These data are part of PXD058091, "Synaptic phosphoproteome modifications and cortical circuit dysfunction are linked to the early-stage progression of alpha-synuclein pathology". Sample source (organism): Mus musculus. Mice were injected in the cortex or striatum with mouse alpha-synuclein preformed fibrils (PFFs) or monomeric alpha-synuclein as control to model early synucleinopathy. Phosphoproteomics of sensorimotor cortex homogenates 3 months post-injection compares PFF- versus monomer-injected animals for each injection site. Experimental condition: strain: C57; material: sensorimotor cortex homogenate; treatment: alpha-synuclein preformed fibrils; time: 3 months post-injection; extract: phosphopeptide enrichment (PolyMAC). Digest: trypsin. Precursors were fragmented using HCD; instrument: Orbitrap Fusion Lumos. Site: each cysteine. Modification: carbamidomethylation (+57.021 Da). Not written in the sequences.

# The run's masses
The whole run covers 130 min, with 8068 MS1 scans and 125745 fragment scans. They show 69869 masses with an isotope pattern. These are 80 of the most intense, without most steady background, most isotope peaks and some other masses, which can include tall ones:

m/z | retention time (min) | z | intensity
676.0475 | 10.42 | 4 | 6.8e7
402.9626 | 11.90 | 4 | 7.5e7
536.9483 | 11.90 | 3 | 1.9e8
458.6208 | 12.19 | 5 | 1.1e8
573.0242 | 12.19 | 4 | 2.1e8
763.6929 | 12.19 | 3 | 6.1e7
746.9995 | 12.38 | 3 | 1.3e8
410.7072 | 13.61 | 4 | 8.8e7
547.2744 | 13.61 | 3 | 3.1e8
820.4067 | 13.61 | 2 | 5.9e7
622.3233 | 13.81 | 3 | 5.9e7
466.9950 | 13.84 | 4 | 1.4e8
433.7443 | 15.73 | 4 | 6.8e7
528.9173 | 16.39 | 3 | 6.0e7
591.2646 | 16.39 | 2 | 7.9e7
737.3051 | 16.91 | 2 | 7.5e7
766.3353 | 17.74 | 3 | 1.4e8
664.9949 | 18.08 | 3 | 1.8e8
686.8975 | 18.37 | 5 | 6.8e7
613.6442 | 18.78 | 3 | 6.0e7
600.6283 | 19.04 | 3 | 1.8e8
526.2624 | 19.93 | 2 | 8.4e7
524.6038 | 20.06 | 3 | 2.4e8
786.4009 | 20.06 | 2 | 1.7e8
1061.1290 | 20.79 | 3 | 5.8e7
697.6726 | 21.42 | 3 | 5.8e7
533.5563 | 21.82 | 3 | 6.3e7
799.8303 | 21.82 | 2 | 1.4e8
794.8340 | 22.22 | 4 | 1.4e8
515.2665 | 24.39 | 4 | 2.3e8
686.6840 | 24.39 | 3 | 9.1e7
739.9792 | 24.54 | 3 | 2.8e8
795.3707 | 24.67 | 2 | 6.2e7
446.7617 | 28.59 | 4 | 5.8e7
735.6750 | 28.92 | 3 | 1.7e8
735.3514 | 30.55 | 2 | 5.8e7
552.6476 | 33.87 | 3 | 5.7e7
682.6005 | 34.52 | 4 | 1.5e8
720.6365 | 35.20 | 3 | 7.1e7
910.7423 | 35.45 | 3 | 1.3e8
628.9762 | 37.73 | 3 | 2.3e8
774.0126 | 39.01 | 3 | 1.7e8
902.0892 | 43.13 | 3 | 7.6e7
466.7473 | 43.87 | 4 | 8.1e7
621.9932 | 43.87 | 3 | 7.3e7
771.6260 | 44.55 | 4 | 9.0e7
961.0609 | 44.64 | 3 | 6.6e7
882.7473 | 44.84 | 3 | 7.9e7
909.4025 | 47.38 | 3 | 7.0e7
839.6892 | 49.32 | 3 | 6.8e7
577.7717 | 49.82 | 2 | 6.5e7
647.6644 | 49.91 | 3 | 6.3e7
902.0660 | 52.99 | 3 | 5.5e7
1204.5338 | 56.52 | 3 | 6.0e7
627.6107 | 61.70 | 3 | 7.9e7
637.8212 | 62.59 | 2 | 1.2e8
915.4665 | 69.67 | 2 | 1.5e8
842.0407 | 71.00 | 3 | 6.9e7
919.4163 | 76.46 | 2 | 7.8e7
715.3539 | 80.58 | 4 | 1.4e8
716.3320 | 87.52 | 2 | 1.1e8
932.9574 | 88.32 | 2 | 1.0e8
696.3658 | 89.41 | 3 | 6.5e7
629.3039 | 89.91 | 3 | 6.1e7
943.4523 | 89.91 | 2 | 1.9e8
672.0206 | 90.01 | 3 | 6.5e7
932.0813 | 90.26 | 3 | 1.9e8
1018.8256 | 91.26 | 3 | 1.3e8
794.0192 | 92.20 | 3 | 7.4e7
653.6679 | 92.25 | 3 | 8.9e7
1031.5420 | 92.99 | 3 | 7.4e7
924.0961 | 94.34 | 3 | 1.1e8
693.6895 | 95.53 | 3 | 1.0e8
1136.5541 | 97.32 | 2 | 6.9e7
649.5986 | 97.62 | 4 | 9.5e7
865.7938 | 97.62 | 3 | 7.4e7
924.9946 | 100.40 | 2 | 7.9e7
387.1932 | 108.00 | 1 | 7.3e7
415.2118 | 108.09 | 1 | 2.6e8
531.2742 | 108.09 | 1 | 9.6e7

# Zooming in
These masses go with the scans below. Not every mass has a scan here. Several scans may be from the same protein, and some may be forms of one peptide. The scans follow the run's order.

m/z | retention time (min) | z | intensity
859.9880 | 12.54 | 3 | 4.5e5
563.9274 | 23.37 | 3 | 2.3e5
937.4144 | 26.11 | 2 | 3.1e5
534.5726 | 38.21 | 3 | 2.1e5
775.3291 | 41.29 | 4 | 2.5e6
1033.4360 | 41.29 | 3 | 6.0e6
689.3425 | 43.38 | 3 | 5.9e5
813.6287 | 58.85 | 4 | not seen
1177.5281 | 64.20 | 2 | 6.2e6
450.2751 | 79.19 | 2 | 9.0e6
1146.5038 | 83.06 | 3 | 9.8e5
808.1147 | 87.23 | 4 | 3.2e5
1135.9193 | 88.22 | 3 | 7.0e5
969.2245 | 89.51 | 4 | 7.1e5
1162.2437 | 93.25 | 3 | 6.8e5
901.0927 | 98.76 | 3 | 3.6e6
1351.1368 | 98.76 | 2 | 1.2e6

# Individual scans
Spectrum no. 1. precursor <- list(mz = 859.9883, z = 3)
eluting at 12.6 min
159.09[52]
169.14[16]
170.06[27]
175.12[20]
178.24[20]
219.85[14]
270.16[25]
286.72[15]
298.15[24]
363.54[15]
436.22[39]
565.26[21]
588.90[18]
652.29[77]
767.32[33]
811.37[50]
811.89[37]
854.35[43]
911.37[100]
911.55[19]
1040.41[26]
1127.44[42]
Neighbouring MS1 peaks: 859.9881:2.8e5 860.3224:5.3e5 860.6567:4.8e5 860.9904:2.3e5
Top hit: WKAEGHS(ph)DEESDSEGSDSESSSR 55%; alternatively WKAEGHSDEES(ph)DSEGSDSESSSR 30%; alternatively WKAEGHSDEESDS(ph)EGSDSESSSR 5%
The fragments leave the site open.
Protein: Serine/threonine-protein kinase 26 (Stk26, Q99JT2)
Matched peaks, taking the likeliest candidate: 159.09 imm(W) | 175.12 y1 | 298.15 b2-NH3 | 436.22 y4 | 565.26 y5 | 652.29 y6 | 767.32 y7 | 854.35 y8 | 911.37 y9 | 1040.41 y10 | 1127.44 y11

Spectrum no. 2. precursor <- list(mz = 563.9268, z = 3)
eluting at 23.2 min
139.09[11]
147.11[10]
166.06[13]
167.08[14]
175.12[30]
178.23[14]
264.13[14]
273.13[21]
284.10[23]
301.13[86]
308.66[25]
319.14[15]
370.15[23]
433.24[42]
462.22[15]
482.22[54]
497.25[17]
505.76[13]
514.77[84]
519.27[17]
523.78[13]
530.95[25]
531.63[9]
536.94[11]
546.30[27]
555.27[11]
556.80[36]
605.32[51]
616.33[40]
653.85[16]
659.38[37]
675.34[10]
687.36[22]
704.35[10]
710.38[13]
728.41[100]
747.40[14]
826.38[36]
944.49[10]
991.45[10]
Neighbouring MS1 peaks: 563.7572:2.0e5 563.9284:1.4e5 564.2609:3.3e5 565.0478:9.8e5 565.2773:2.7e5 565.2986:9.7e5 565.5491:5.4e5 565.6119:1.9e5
Top hit: ESS(ph)PPPAEKAPMVNR 75%; alternatively ES(ph)SPPPAEKAPMVNR 20%
The fragments leave the site open.
Protein: B-cell linker protein (Blnk, Q9QUN3)
Matched peaks, taking the likeliest candidate: 175.12 y1 | 308.66 y5++ | 519.27 y4 | 556.80 y10++ | 605.32 y11++ | 616.33 y5 | 653.85 y12++ | 687.36 y6 | 944.49 y8

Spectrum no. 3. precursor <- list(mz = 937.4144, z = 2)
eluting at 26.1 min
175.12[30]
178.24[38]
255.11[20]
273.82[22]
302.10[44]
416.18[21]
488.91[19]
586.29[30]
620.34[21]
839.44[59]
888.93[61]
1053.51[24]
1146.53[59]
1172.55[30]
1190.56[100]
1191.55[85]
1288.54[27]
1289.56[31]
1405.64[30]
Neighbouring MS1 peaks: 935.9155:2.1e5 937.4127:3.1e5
Top hit: GKDDAVPSSTS(ph)ESSALSR 20%; alternatively GKDDAVPSS(ph)TSESSALSR 15%; alternatively GKDDAVPS(ph)STSESSALSR 10%; alternatively GKDDAVPSST(ph)SESSALSR 10%; alternatively something else 45%
The fragments leave the site open.
Protein: Guanine nucleotide exchange factor DBS (Mcf2l, E9PXE2), if the peptide is right
Matched peaks, taking the likeliest candidate: 175.12 y1 | 302.10 int(DDA) | 416.18 b4 | 586.29 b6 | 620.34 y6 | 1190.56 y12-H3PO4 | 1288.54 y12

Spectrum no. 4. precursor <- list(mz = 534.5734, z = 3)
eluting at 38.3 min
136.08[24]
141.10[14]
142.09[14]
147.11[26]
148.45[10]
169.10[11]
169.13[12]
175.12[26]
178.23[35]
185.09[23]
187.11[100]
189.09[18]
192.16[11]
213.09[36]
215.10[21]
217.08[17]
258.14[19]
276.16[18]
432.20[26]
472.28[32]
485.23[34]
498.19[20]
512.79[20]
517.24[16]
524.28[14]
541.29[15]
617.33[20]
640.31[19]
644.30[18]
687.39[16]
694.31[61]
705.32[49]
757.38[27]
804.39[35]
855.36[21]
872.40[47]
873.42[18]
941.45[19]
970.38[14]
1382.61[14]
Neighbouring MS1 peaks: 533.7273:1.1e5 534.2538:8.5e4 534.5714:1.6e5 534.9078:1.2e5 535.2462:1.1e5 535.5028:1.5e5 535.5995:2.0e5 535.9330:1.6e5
Top hit: DVSEETHVCLPCR 99%
Protein: Metabotropic glycine receptor (Gpr158, Q8C419)
Matched peaks: 175.12 y1 | 187.11 a2 | 215.10 b2 | 432.20 y3 | 694.31 y11++ | 705.32 y5 | 804.39 y6 | 941.45 y7

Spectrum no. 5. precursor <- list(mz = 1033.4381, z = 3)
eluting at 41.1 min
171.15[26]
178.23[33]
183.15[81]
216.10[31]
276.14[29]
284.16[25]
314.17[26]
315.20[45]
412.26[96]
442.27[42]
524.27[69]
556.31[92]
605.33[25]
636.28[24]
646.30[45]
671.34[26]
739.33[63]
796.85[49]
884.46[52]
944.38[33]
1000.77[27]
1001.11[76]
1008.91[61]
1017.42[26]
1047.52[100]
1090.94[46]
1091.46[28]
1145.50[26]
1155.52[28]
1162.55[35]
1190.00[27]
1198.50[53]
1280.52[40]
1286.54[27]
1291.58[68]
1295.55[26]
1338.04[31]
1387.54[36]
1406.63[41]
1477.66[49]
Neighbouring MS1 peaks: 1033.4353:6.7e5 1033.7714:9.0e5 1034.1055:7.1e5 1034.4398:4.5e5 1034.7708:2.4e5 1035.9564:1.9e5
Top hit: KVVDYSQFQES(ph)DDADEDYGRDSGPPAK 85%; alternatively KVVDYS(ph)QFQESDDADEDYGRDSGPPAK 15%
The fragments leave the site open.
Protein: Nuclear ubiquitous casein and cyclin-dependent kinase substrate 1 (Nucks1, Q80XU3)
Matched peaks, taking the likeliest candidate: 216.10 int(SQ) | 276.14 int(QF) | 314.17 int(VVD) | 315.20 y3 | 412.26 y4 | 442.27 b4 | 524.27 y10++ | 556.31 y6 | 605.33 b5 | 646.30 y12++ | 671.34 y7 | 739.33 y14++ | 796.85 y15++ | 884.46 y9 | 1000.77 prec-H3PO4+++ | 1017.42 y19-H3PO4++ | 1047.52 y10 | 1090.94 y20-H3PO4++ | 1162.55 y11 | 1198.50 y22-H3PO4++ | 1291.58 y12 | 1406.63 y13 | 1477.66 y14

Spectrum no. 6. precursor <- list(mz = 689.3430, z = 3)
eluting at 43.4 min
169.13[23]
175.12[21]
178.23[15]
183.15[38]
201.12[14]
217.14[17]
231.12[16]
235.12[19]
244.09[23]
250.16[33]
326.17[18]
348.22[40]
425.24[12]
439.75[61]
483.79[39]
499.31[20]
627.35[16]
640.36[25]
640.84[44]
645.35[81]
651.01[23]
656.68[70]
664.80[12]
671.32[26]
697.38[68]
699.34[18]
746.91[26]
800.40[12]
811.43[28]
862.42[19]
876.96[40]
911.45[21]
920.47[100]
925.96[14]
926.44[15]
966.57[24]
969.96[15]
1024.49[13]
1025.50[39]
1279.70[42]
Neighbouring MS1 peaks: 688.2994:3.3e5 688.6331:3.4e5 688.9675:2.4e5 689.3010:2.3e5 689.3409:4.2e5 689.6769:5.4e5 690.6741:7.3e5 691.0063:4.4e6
Top hit: KSMEVLSVTDGGS(ph)PVPARR 98%
Protein: Serine/threonine-protein kinase BRSK2 (Brsk2, Q69Z98)
Matched peaks: 175.12 y1 | 201.12 int(LS) | 250.16 y4++ | 348.22 y6++ | 439.75 y9-H3PO4++ | 499.31 y4 | 640.84 y13-H3PO4++ | 656.68 prec-H3PO4+++ | 697.38 y14-H3PO4++ | 746.91 y15-H3PO4++ | 811.43 y16-H3PO4++ | 862.42 y7 | 876.96 y17-H3PO4++ | 920.47 y18-H3PO4++ | 925.96 y17++

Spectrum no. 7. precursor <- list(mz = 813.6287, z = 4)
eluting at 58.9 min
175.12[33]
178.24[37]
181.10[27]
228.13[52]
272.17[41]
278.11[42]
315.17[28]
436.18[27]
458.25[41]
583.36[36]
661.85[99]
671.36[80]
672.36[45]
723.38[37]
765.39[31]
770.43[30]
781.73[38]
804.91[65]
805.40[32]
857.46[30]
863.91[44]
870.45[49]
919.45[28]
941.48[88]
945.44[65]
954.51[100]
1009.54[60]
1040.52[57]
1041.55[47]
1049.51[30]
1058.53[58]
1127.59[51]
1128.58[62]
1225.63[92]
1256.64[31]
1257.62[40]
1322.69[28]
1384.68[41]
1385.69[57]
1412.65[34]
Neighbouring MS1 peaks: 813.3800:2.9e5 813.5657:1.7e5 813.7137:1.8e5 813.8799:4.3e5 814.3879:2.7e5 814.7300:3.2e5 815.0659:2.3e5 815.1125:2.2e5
Top hit: GTPVHT(ph)PKES(ph)PAGTPNPTPPSSPSVGGVPWR 20%; alternatively GT(ph)PVHTPKES(ph)PAGTPNPTPPSSPSVGGVPWR 15%; alternatively GTPVHTPKES(ph)PAGT(ph)PNPTPPSSPSVGGVPWR 15%; alternatively GTPVHT(ph)PKESPAGT(ph)PNPTPPSSPSVGGVPWR 10%; alternatively something else 40%
The fragments leave the site open.
Protein: Serine/threonine-protein kinase BRSK2 (Brsk2, Q69Z98), if the peptide is right
Matched peaks, taking the likeliest candidate: 175.12 y1 | 228.13 a3 | 458.25 y3 | 661.85 y13++ | 671.36 y6 | 672.36 b7-H3PO4 | 770.43 y7 | 857.46 y8 | 954.51 y9 | 1041.55 y10 | 1128.58 y11 | 1225.63 y12 | 1322.69 y13

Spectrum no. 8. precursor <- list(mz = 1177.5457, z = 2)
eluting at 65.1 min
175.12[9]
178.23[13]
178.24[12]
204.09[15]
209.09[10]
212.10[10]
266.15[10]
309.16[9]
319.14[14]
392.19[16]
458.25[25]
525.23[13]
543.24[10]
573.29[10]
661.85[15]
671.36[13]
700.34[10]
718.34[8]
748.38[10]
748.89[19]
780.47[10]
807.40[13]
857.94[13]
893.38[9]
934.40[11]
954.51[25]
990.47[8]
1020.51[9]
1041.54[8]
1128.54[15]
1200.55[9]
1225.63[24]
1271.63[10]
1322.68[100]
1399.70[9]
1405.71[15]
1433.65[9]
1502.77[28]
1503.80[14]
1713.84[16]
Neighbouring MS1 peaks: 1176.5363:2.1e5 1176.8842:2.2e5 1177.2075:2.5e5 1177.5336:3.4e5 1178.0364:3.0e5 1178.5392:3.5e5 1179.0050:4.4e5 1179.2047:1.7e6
Top hit: ESPAGTPNPT(ph)PPSSPSVGGVPWR 98%
Protein: Serine/threonine-protein kinase BRSK2 (Brsk2, Q69Z98)
Matched peaks: 175.12 y1 | 212.10 int(PN) | 309.16 int(PNP) | 458.25 y3 | 525.23 b6-H2O | 543.24 b6 | 661.85 y13++ | 671.36 y6 | 954.51 y9 | 1020.51 y21-H3PO4++ | 1041.54 y10 | 1128.54 prec-H3PO4++ | 1225.63 y12 | 1322.68 y13 | 1405.71 y14-H3PO4 | 1502.77 y15-H3PO4

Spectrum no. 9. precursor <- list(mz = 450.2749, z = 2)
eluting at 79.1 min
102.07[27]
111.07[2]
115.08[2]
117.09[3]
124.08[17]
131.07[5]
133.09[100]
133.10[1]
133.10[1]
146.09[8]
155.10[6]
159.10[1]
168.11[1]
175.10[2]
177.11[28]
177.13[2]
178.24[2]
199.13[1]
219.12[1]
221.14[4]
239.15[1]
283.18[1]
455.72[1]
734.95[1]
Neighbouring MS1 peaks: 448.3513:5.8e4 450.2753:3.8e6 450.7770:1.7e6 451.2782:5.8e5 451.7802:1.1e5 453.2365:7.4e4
Top hit: no confident match

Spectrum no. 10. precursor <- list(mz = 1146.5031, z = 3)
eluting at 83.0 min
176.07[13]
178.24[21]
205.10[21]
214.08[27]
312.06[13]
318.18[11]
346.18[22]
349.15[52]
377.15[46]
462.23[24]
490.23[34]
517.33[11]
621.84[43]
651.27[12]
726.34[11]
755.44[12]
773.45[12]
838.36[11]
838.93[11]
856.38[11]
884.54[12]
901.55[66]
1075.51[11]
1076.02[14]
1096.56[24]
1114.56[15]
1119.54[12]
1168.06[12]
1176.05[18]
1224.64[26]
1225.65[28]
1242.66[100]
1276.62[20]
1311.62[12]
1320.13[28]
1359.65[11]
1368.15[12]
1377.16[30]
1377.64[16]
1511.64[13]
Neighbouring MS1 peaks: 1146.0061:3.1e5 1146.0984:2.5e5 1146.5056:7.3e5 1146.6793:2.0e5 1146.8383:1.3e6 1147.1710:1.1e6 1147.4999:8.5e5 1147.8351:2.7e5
Top hit: SGS(ph)YLNSSINSAWSEHS(ph)LDPEDIRDELKK 50%; alternatively S(ph)GSYLNSSINSAWSEHS(ph)LDPEDIRDELKK 25%; alternatively something else 25%
The fragments leave the site open.
Protein: Metabotropic glycine receptor (Gpr158, Q8C419), if the peptide is right
Matched peaks, taking the likeliest candidate: 214.08 b3-H3PO4 | 312.06 b3 | 377.15 b4-H3PO4 | 490.23 b5-H3PO4 | 517.33 y4 | 621.84 y10++ | 726.34 int(PEDIRD) | 838.93 y14-H3PO4++ | 901.55 y7 | 1225.65 y10-NH3 | 1242.66 y10

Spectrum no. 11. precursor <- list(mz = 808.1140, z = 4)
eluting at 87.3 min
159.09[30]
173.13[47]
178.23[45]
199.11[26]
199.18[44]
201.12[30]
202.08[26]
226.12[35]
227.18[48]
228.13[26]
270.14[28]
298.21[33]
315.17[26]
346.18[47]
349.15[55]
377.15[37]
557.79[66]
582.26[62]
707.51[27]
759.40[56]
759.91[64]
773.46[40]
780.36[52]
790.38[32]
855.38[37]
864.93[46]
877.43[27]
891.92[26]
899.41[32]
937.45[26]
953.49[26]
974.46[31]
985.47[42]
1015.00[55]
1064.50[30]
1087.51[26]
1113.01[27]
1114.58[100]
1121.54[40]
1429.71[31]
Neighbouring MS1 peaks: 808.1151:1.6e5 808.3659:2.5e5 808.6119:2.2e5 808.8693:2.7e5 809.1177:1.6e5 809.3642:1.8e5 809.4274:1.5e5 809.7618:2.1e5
Top hit: S(ph)GSYLNSSINSAWSEHSLDPEDIRDELK 25%; alternatively SGS(ph)YLNSSINSAWSEHSLDPEDIRDELK 10%; alternatively SGSYLNSSINS(ph)AWSEHSLDPEDIRDELK 5%; alternatively SGSYLNSS(ph)INSAWSEHSLDPEDIRDELK 5%; alternatively something else 55%
The fragments leave the site open.
Protein: Metabotropic glycine receptor (Gpr158, Q8C419), if the peptide is right
Matched peaks, taking the likeliest candidate: 159.09 imm(W) | 315.17 int(LNS) | 377.15 b4-H3PO4 | 557.79 y9++ | 773.46 y6 | 891.92 y15++ | 1114.58 y9 | 1429.71 y12

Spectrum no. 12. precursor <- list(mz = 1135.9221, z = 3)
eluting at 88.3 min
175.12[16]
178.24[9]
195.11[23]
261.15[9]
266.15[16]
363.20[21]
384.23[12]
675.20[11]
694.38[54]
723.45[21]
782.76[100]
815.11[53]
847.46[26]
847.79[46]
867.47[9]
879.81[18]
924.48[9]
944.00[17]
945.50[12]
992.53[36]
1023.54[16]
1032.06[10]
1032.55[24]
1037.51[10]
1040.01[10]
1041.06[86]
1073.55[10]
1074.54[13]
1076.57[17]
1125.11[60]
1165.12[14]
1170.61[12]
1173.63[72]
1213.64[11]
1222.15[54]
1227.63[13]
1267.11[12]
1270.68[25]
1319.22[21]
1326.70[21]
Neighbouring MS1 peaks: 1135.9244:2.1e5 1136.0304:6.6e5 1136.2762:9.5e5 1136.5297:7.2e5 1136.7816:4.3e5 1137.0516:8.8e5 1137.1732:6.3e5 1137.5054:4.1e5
Top hit: ILSDVTHSAVFGVPASKSTQLLQAAAAEAS(ph)LNK with an M+1 precursor 20%; alternatively ILSDVTHSAVFGVPASKS(ph)TQLLQAAAAEASLNK with an M+1 precursor 15%; alternatively ILSDVTHSAVFGVPASKST(ph)QLLQAAAAEASLNK with an M+1 precursor 15%; alternatively ILSDVTHSAVFGVPAS(ph)KSTQLLQAAAAEASLNK with an M+1 precursor 10%; alternatively something else 40%
The fragments leave the site open.
Protein: AP2-associated protein kinase 1 (Aak1, Q3UHJ0), if the peptide is right
Matched peaks, taking the likeliest candidate: 261.15 y2 | 924.48 b9 | 1023.54 b10 | 1040.01 y20++ | 1170.61 b11 | 1227.63 b12 | 1326.70 b13

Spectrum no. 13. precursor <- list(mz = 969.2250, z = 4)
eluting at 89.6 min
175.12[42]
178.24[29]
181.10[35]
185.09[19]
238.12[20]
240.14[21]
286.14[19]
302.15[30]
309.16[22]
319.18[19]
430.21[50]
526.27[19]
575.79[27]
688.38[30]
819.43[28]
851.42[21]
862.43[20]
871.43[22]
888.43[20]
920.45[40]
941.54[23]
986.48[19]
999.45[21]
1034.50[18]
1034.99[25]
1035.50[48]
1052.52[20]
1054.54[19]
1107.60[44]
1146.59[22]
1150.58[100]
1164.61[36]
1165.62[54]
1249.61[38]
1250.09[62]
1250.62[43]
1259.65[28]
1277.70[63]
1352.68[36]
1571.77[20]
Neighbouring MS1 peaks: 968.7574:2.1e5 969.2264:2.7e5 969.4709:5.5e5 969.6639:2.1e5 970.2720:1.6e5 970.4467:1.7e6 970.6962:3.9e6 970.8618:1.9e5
Top hit: LPEKLGGS(ph)AESLIPGFQPTQGDAFTTPSFSAGTAEKR with an M+1 precursor 50%; alternatively LPEKLGGSAES(ph)LIPGFQPTQGDAFTTPSFSAGTAEKR with an M+1 precursor 30%; alternatively something else 20%
The fragments leave the site open.
Protein: AP2-associated protein kinase 1 (Aak1, Q3UHJ0)
Matched peaks, taking the likeliest candidate: 175.12 y1 | 286.14 int(TPS) | 302.15 int(PGF) | 430.21 int(PGFQ) | 526.27 b11-H3PO4++ | 575.79 y11++ | 819.43 y8 | 986.48 y19++ | 1034.99 y20++ | 1035.50 y20++ isotope | 1150.58 y11 | 1164.61 b12-H3PO4 | 1165.62 b12-H3PO4 isotope | 1249.61 y24++ | 1277.70 b13-H3PO4 | 1352.68 y13

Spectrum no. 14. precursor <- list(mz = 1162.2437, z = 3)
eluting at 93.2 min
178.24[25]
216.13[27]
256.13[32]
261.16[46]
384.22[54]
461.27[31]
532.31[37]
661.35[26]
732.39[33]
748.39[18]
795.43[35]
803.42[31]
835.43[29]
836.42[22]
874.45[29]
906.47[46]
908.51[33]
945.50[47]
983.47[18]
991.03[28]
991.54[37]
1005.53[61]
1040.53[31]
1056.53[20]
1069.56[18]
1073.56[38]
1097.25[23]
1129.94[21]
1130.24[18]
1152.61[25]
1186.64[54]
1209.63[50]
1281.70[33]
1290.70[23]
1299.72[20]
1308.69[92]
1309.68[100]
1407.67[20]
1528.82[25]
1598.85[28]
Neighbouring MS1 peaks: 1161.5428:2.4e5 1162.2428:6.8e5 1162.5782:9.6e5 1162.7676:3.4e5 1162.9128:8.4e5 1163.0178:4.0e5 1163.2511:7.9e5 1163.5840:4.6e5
Top hit: ILS(ph)DVTHSAVFGVPAS(ph)KSTQLLQAAAAEASLNK 30%; alternatively ILSDVT(ph)HSAVFGVPAS(ph)KSTQLLQAAAAEASLNK 20%; alternatively ILS(ph)DVTHSAVFGVPASKS(ph)TQLLQAAAAEASLNK 15%; alternatively ILSDVTHS(ph)AVFGVPAS(ph)KSTQLLQAAAAEASLNK 10%; alternatively something else 25%
The fragments leave the site open.
Protein: AP2-associated protein kinase 1 (Aak1, Q3UHJ0), if the peptide is right
Matched peaks, taking the likeliest candidate: 216.13 int(KS) | 261.16 y2 | 384.22 int(LQAA) | 461.27 y4 | 532.31 y5 | 661.35 y6 | 732.39 y7 | 748.39 b7-H3PO4 | 803.42 y8 | 835.43 b8-H3PO4 | 906.47 b9-H3PO4 | 945.50 y10 | 991.03 y20-H3PO4++ | 1005.53 b10-H3PO4 | 1056.53 y11-NH3 | 1073.56 y11 | 1152.61 b11-H3PO4 | 1186.64 y12 | 1209.63 b12-H3PO4 | 1299.72 y13 | 1308.69 b13-H3PO4 | 1309.68 b13-H3PO4 isotope | 1528.82 y15 | 1598.85 y16-NH3

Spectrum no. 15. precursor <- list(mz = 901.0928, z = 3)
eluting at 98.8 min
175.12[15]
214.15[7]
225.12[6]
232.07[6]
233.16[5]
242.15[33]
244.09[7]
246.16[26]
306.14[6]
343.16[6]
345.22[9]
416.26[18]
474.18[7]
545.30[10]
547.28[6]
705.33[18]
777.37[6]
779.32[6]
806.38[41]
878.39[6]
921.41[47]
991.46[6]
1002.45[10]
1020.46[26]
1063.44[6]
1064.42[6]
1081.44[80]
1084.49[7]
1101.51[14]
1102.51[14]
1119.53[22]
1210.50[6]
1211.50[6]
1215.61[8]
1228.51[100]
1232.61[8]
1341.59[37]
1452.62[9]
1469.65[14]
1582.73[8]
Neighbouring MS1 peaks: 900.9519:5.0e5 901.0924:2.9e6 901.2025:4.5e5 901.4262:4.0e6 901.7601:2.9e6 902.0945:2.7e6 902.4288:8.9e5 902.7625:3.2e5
Top hit: LQTGFTENEVLQIFCDTCEAVAR 99%
Protein: AP2-associated protein kinase 1 (Aak1, Q3UHJ0)
Matched peaks: 175.12 y1 | 214.15 a2 | 225.12 b2-NH3 | 242.15 b2 | 244.09 int(EN) | 246.16 y2 | 306.14 int(TGF) | 343.16 int(NEV) | 345.22 y3 | 416.26 y4 | 474.18 int(TENE) | 545.30 y5 | 547.28 b5 | 705.33 y6 | 777.37 b7 | 806.38 y7 | 921.41 y8 | 1002.45 b9-H2O | 1020.46 b9 | 1081.44 y9 | 1101.51 b10-H2O | 1102.51 b10-NH3 | 1119.53 b10 | 1210.50 y10-H2O | 1211.50 y10-H2O isotope | 1228.51 y10 | 1232.61 b11 | 1341.59 y11 | 1452.62 y12-NH3 | 1469.65 y12 | 1582.73 y13

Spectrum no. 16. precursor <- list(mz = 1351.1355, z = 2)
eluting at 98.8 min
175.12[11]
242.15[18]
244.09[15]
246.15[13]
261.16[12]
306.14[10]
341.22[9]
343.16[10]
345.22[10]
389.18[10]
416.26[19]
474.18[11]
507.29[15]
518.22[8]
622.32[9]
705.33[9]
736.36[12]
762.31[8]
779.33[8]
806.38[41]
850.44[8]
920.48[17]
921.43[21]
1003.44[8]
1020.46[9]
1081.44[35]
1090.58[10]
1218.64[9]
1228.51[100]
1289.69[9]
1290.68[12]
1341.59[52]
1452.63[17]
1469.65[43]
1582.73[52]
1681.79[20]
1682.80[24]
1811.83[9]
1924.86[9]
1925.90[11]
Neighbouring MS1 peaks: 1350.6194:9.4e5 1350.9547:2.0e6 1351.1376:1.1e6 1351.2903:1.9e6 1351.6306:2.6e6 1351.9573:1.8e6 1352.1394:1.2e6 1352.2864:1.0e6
Same neutral mass as scan 15, at another charge and at about the same time. Recurring here: that scan's y4, y6, y7, y9, y10, y11, y12 and y13.
Top hit: LQTGFTENEVLQIFCDTCEAVAR 99%
Protein: AP2-associated protein kinase 1 (Aak1, Q3UHJ0)
Matched peaks: 175.12 y1 | 242.15 b2 | 244.09 int(EN) | 246.15 y2 | 261.16 int(IF) | 306.14 int(TGF) | 343.16 int(NEV) | 345.22 y3 | 416.26 y4 | 474.18 int(TENE) | 705.33 y6 | 806.38 y7 | 1003.44 b9-NH3 | 1020.46 b9 | 1081.44 y9 | 1228.51 y10 | 1341.59 y11 | 1452.63 y12-NH3 | 1469.65 y12 | 1582.73 y13 | 1681.79 y14 | 1682.80 y14 isotope
Probable second peptide in the scan: GILGYTEDQVVSCDFNSNSHSSTFDAGAGIALNDNFVK/3 at m/z 1350.62, with 341.22 b4 | 507.29 y4 | 622.32 y5 | 736.36 y6 | 920.48 y8 | 1090.58 y10 | 1218.64 y12 | 1289.69 y13

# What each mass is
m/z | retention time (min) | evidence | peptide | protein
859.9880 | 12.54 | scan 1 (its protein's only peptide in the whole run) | WKAEGHS(ph)DEESDSEGSDSESSSR (site uncertain) | Stk26 (rests on one peptide)
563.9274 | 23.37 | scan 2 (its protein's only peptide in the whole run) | ESS(ph)PPPAEKAPMVNR (site uncertain) | Blnk (rests on one peptide)
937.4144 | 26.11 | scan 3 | GKDDAVPSSTS(ph)ESSALSR (only a guess) | Mcf2l, if the peptide is right
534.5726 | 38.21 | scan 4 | DVSEETHVCLPCR | Gpr158
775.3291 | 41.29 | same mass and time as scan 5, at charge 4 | KVVDYSQFQES(ph)DDADEDYGRDSGPPAK (site uncertain) | Nucks1
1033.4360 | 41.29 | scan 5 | KVVDYSQFQES(ph)DDADEDYGRDSGPPAK (site uncertain) | Nucks1
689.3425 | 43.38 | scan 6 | KSMEVLSVTDGGS(ph)PVPARR | Brsk2
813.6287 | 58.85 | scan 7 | GTPVHT(ph)PKES(ph)PAGTPNPTPPSSPSVGGVPWR (only a guess) | Brsk2, if the peptide is right
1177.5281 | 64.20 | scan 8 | ESPAGTPNPT(ph)PPSSPSVGGVPWR | Brsk2
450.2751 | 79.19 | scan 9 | likely an ethoxylated polymer, in a series 44.026 Da apart in neutral mass | -
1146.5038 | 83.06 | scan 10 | SGS(ph)YLNSSINSAWSEHS(ph)LDPEDIRDELKK (only a guess) | Gpr158, if the peptide is right
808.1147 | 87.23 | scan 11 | S(ph)GSYLNSSINSAWSEHSLDPEDIRDELK (only a guess) | Gpr158, if the peptide is right
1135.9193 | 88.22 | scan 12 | ILSDVTHSAVFGVPASKSTQLLQAAAAEAS(ph)LNK with an M+1 precursor (only a guess) | Aak1, if the peptide is right
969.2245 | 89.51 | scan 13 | LPEKLGGS(ph)AESLIPGFQPTQGDAFTTPSFSAGTAEKR with an M+1 precursor (site uncertain) | Aak1
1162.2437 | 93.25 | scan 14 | ILS(ph)DVTHSAVFGVPAS(ph)KSTQLLQAAAAEASLNK (only a guess) | Aak1, if the peptide is right
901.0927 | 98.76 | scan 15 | LQTGFTENEVLQIFCDTCEAVAR | Aak1
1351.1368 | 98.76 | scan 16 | LQTGFTENEVLQIFCDTCEAVAR | Aak1

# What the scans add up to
- Scans 6 and 8: 2 peptides of Serine/threonine-protein kinase BRSK2 (Brsk2, Q69Z98). These scans cover residues 382-400 and 455-477 of its 735 residues. Scan 7 may belong here too.
- Scans 13, 15 and 16: 2 peptides of AP2-associated protein kinase 1 (Aak1, Q3UHJ0). These scans cover residues 142-164 and 722-758 of its 959 residues. Scans 12 and 14 may belong here too.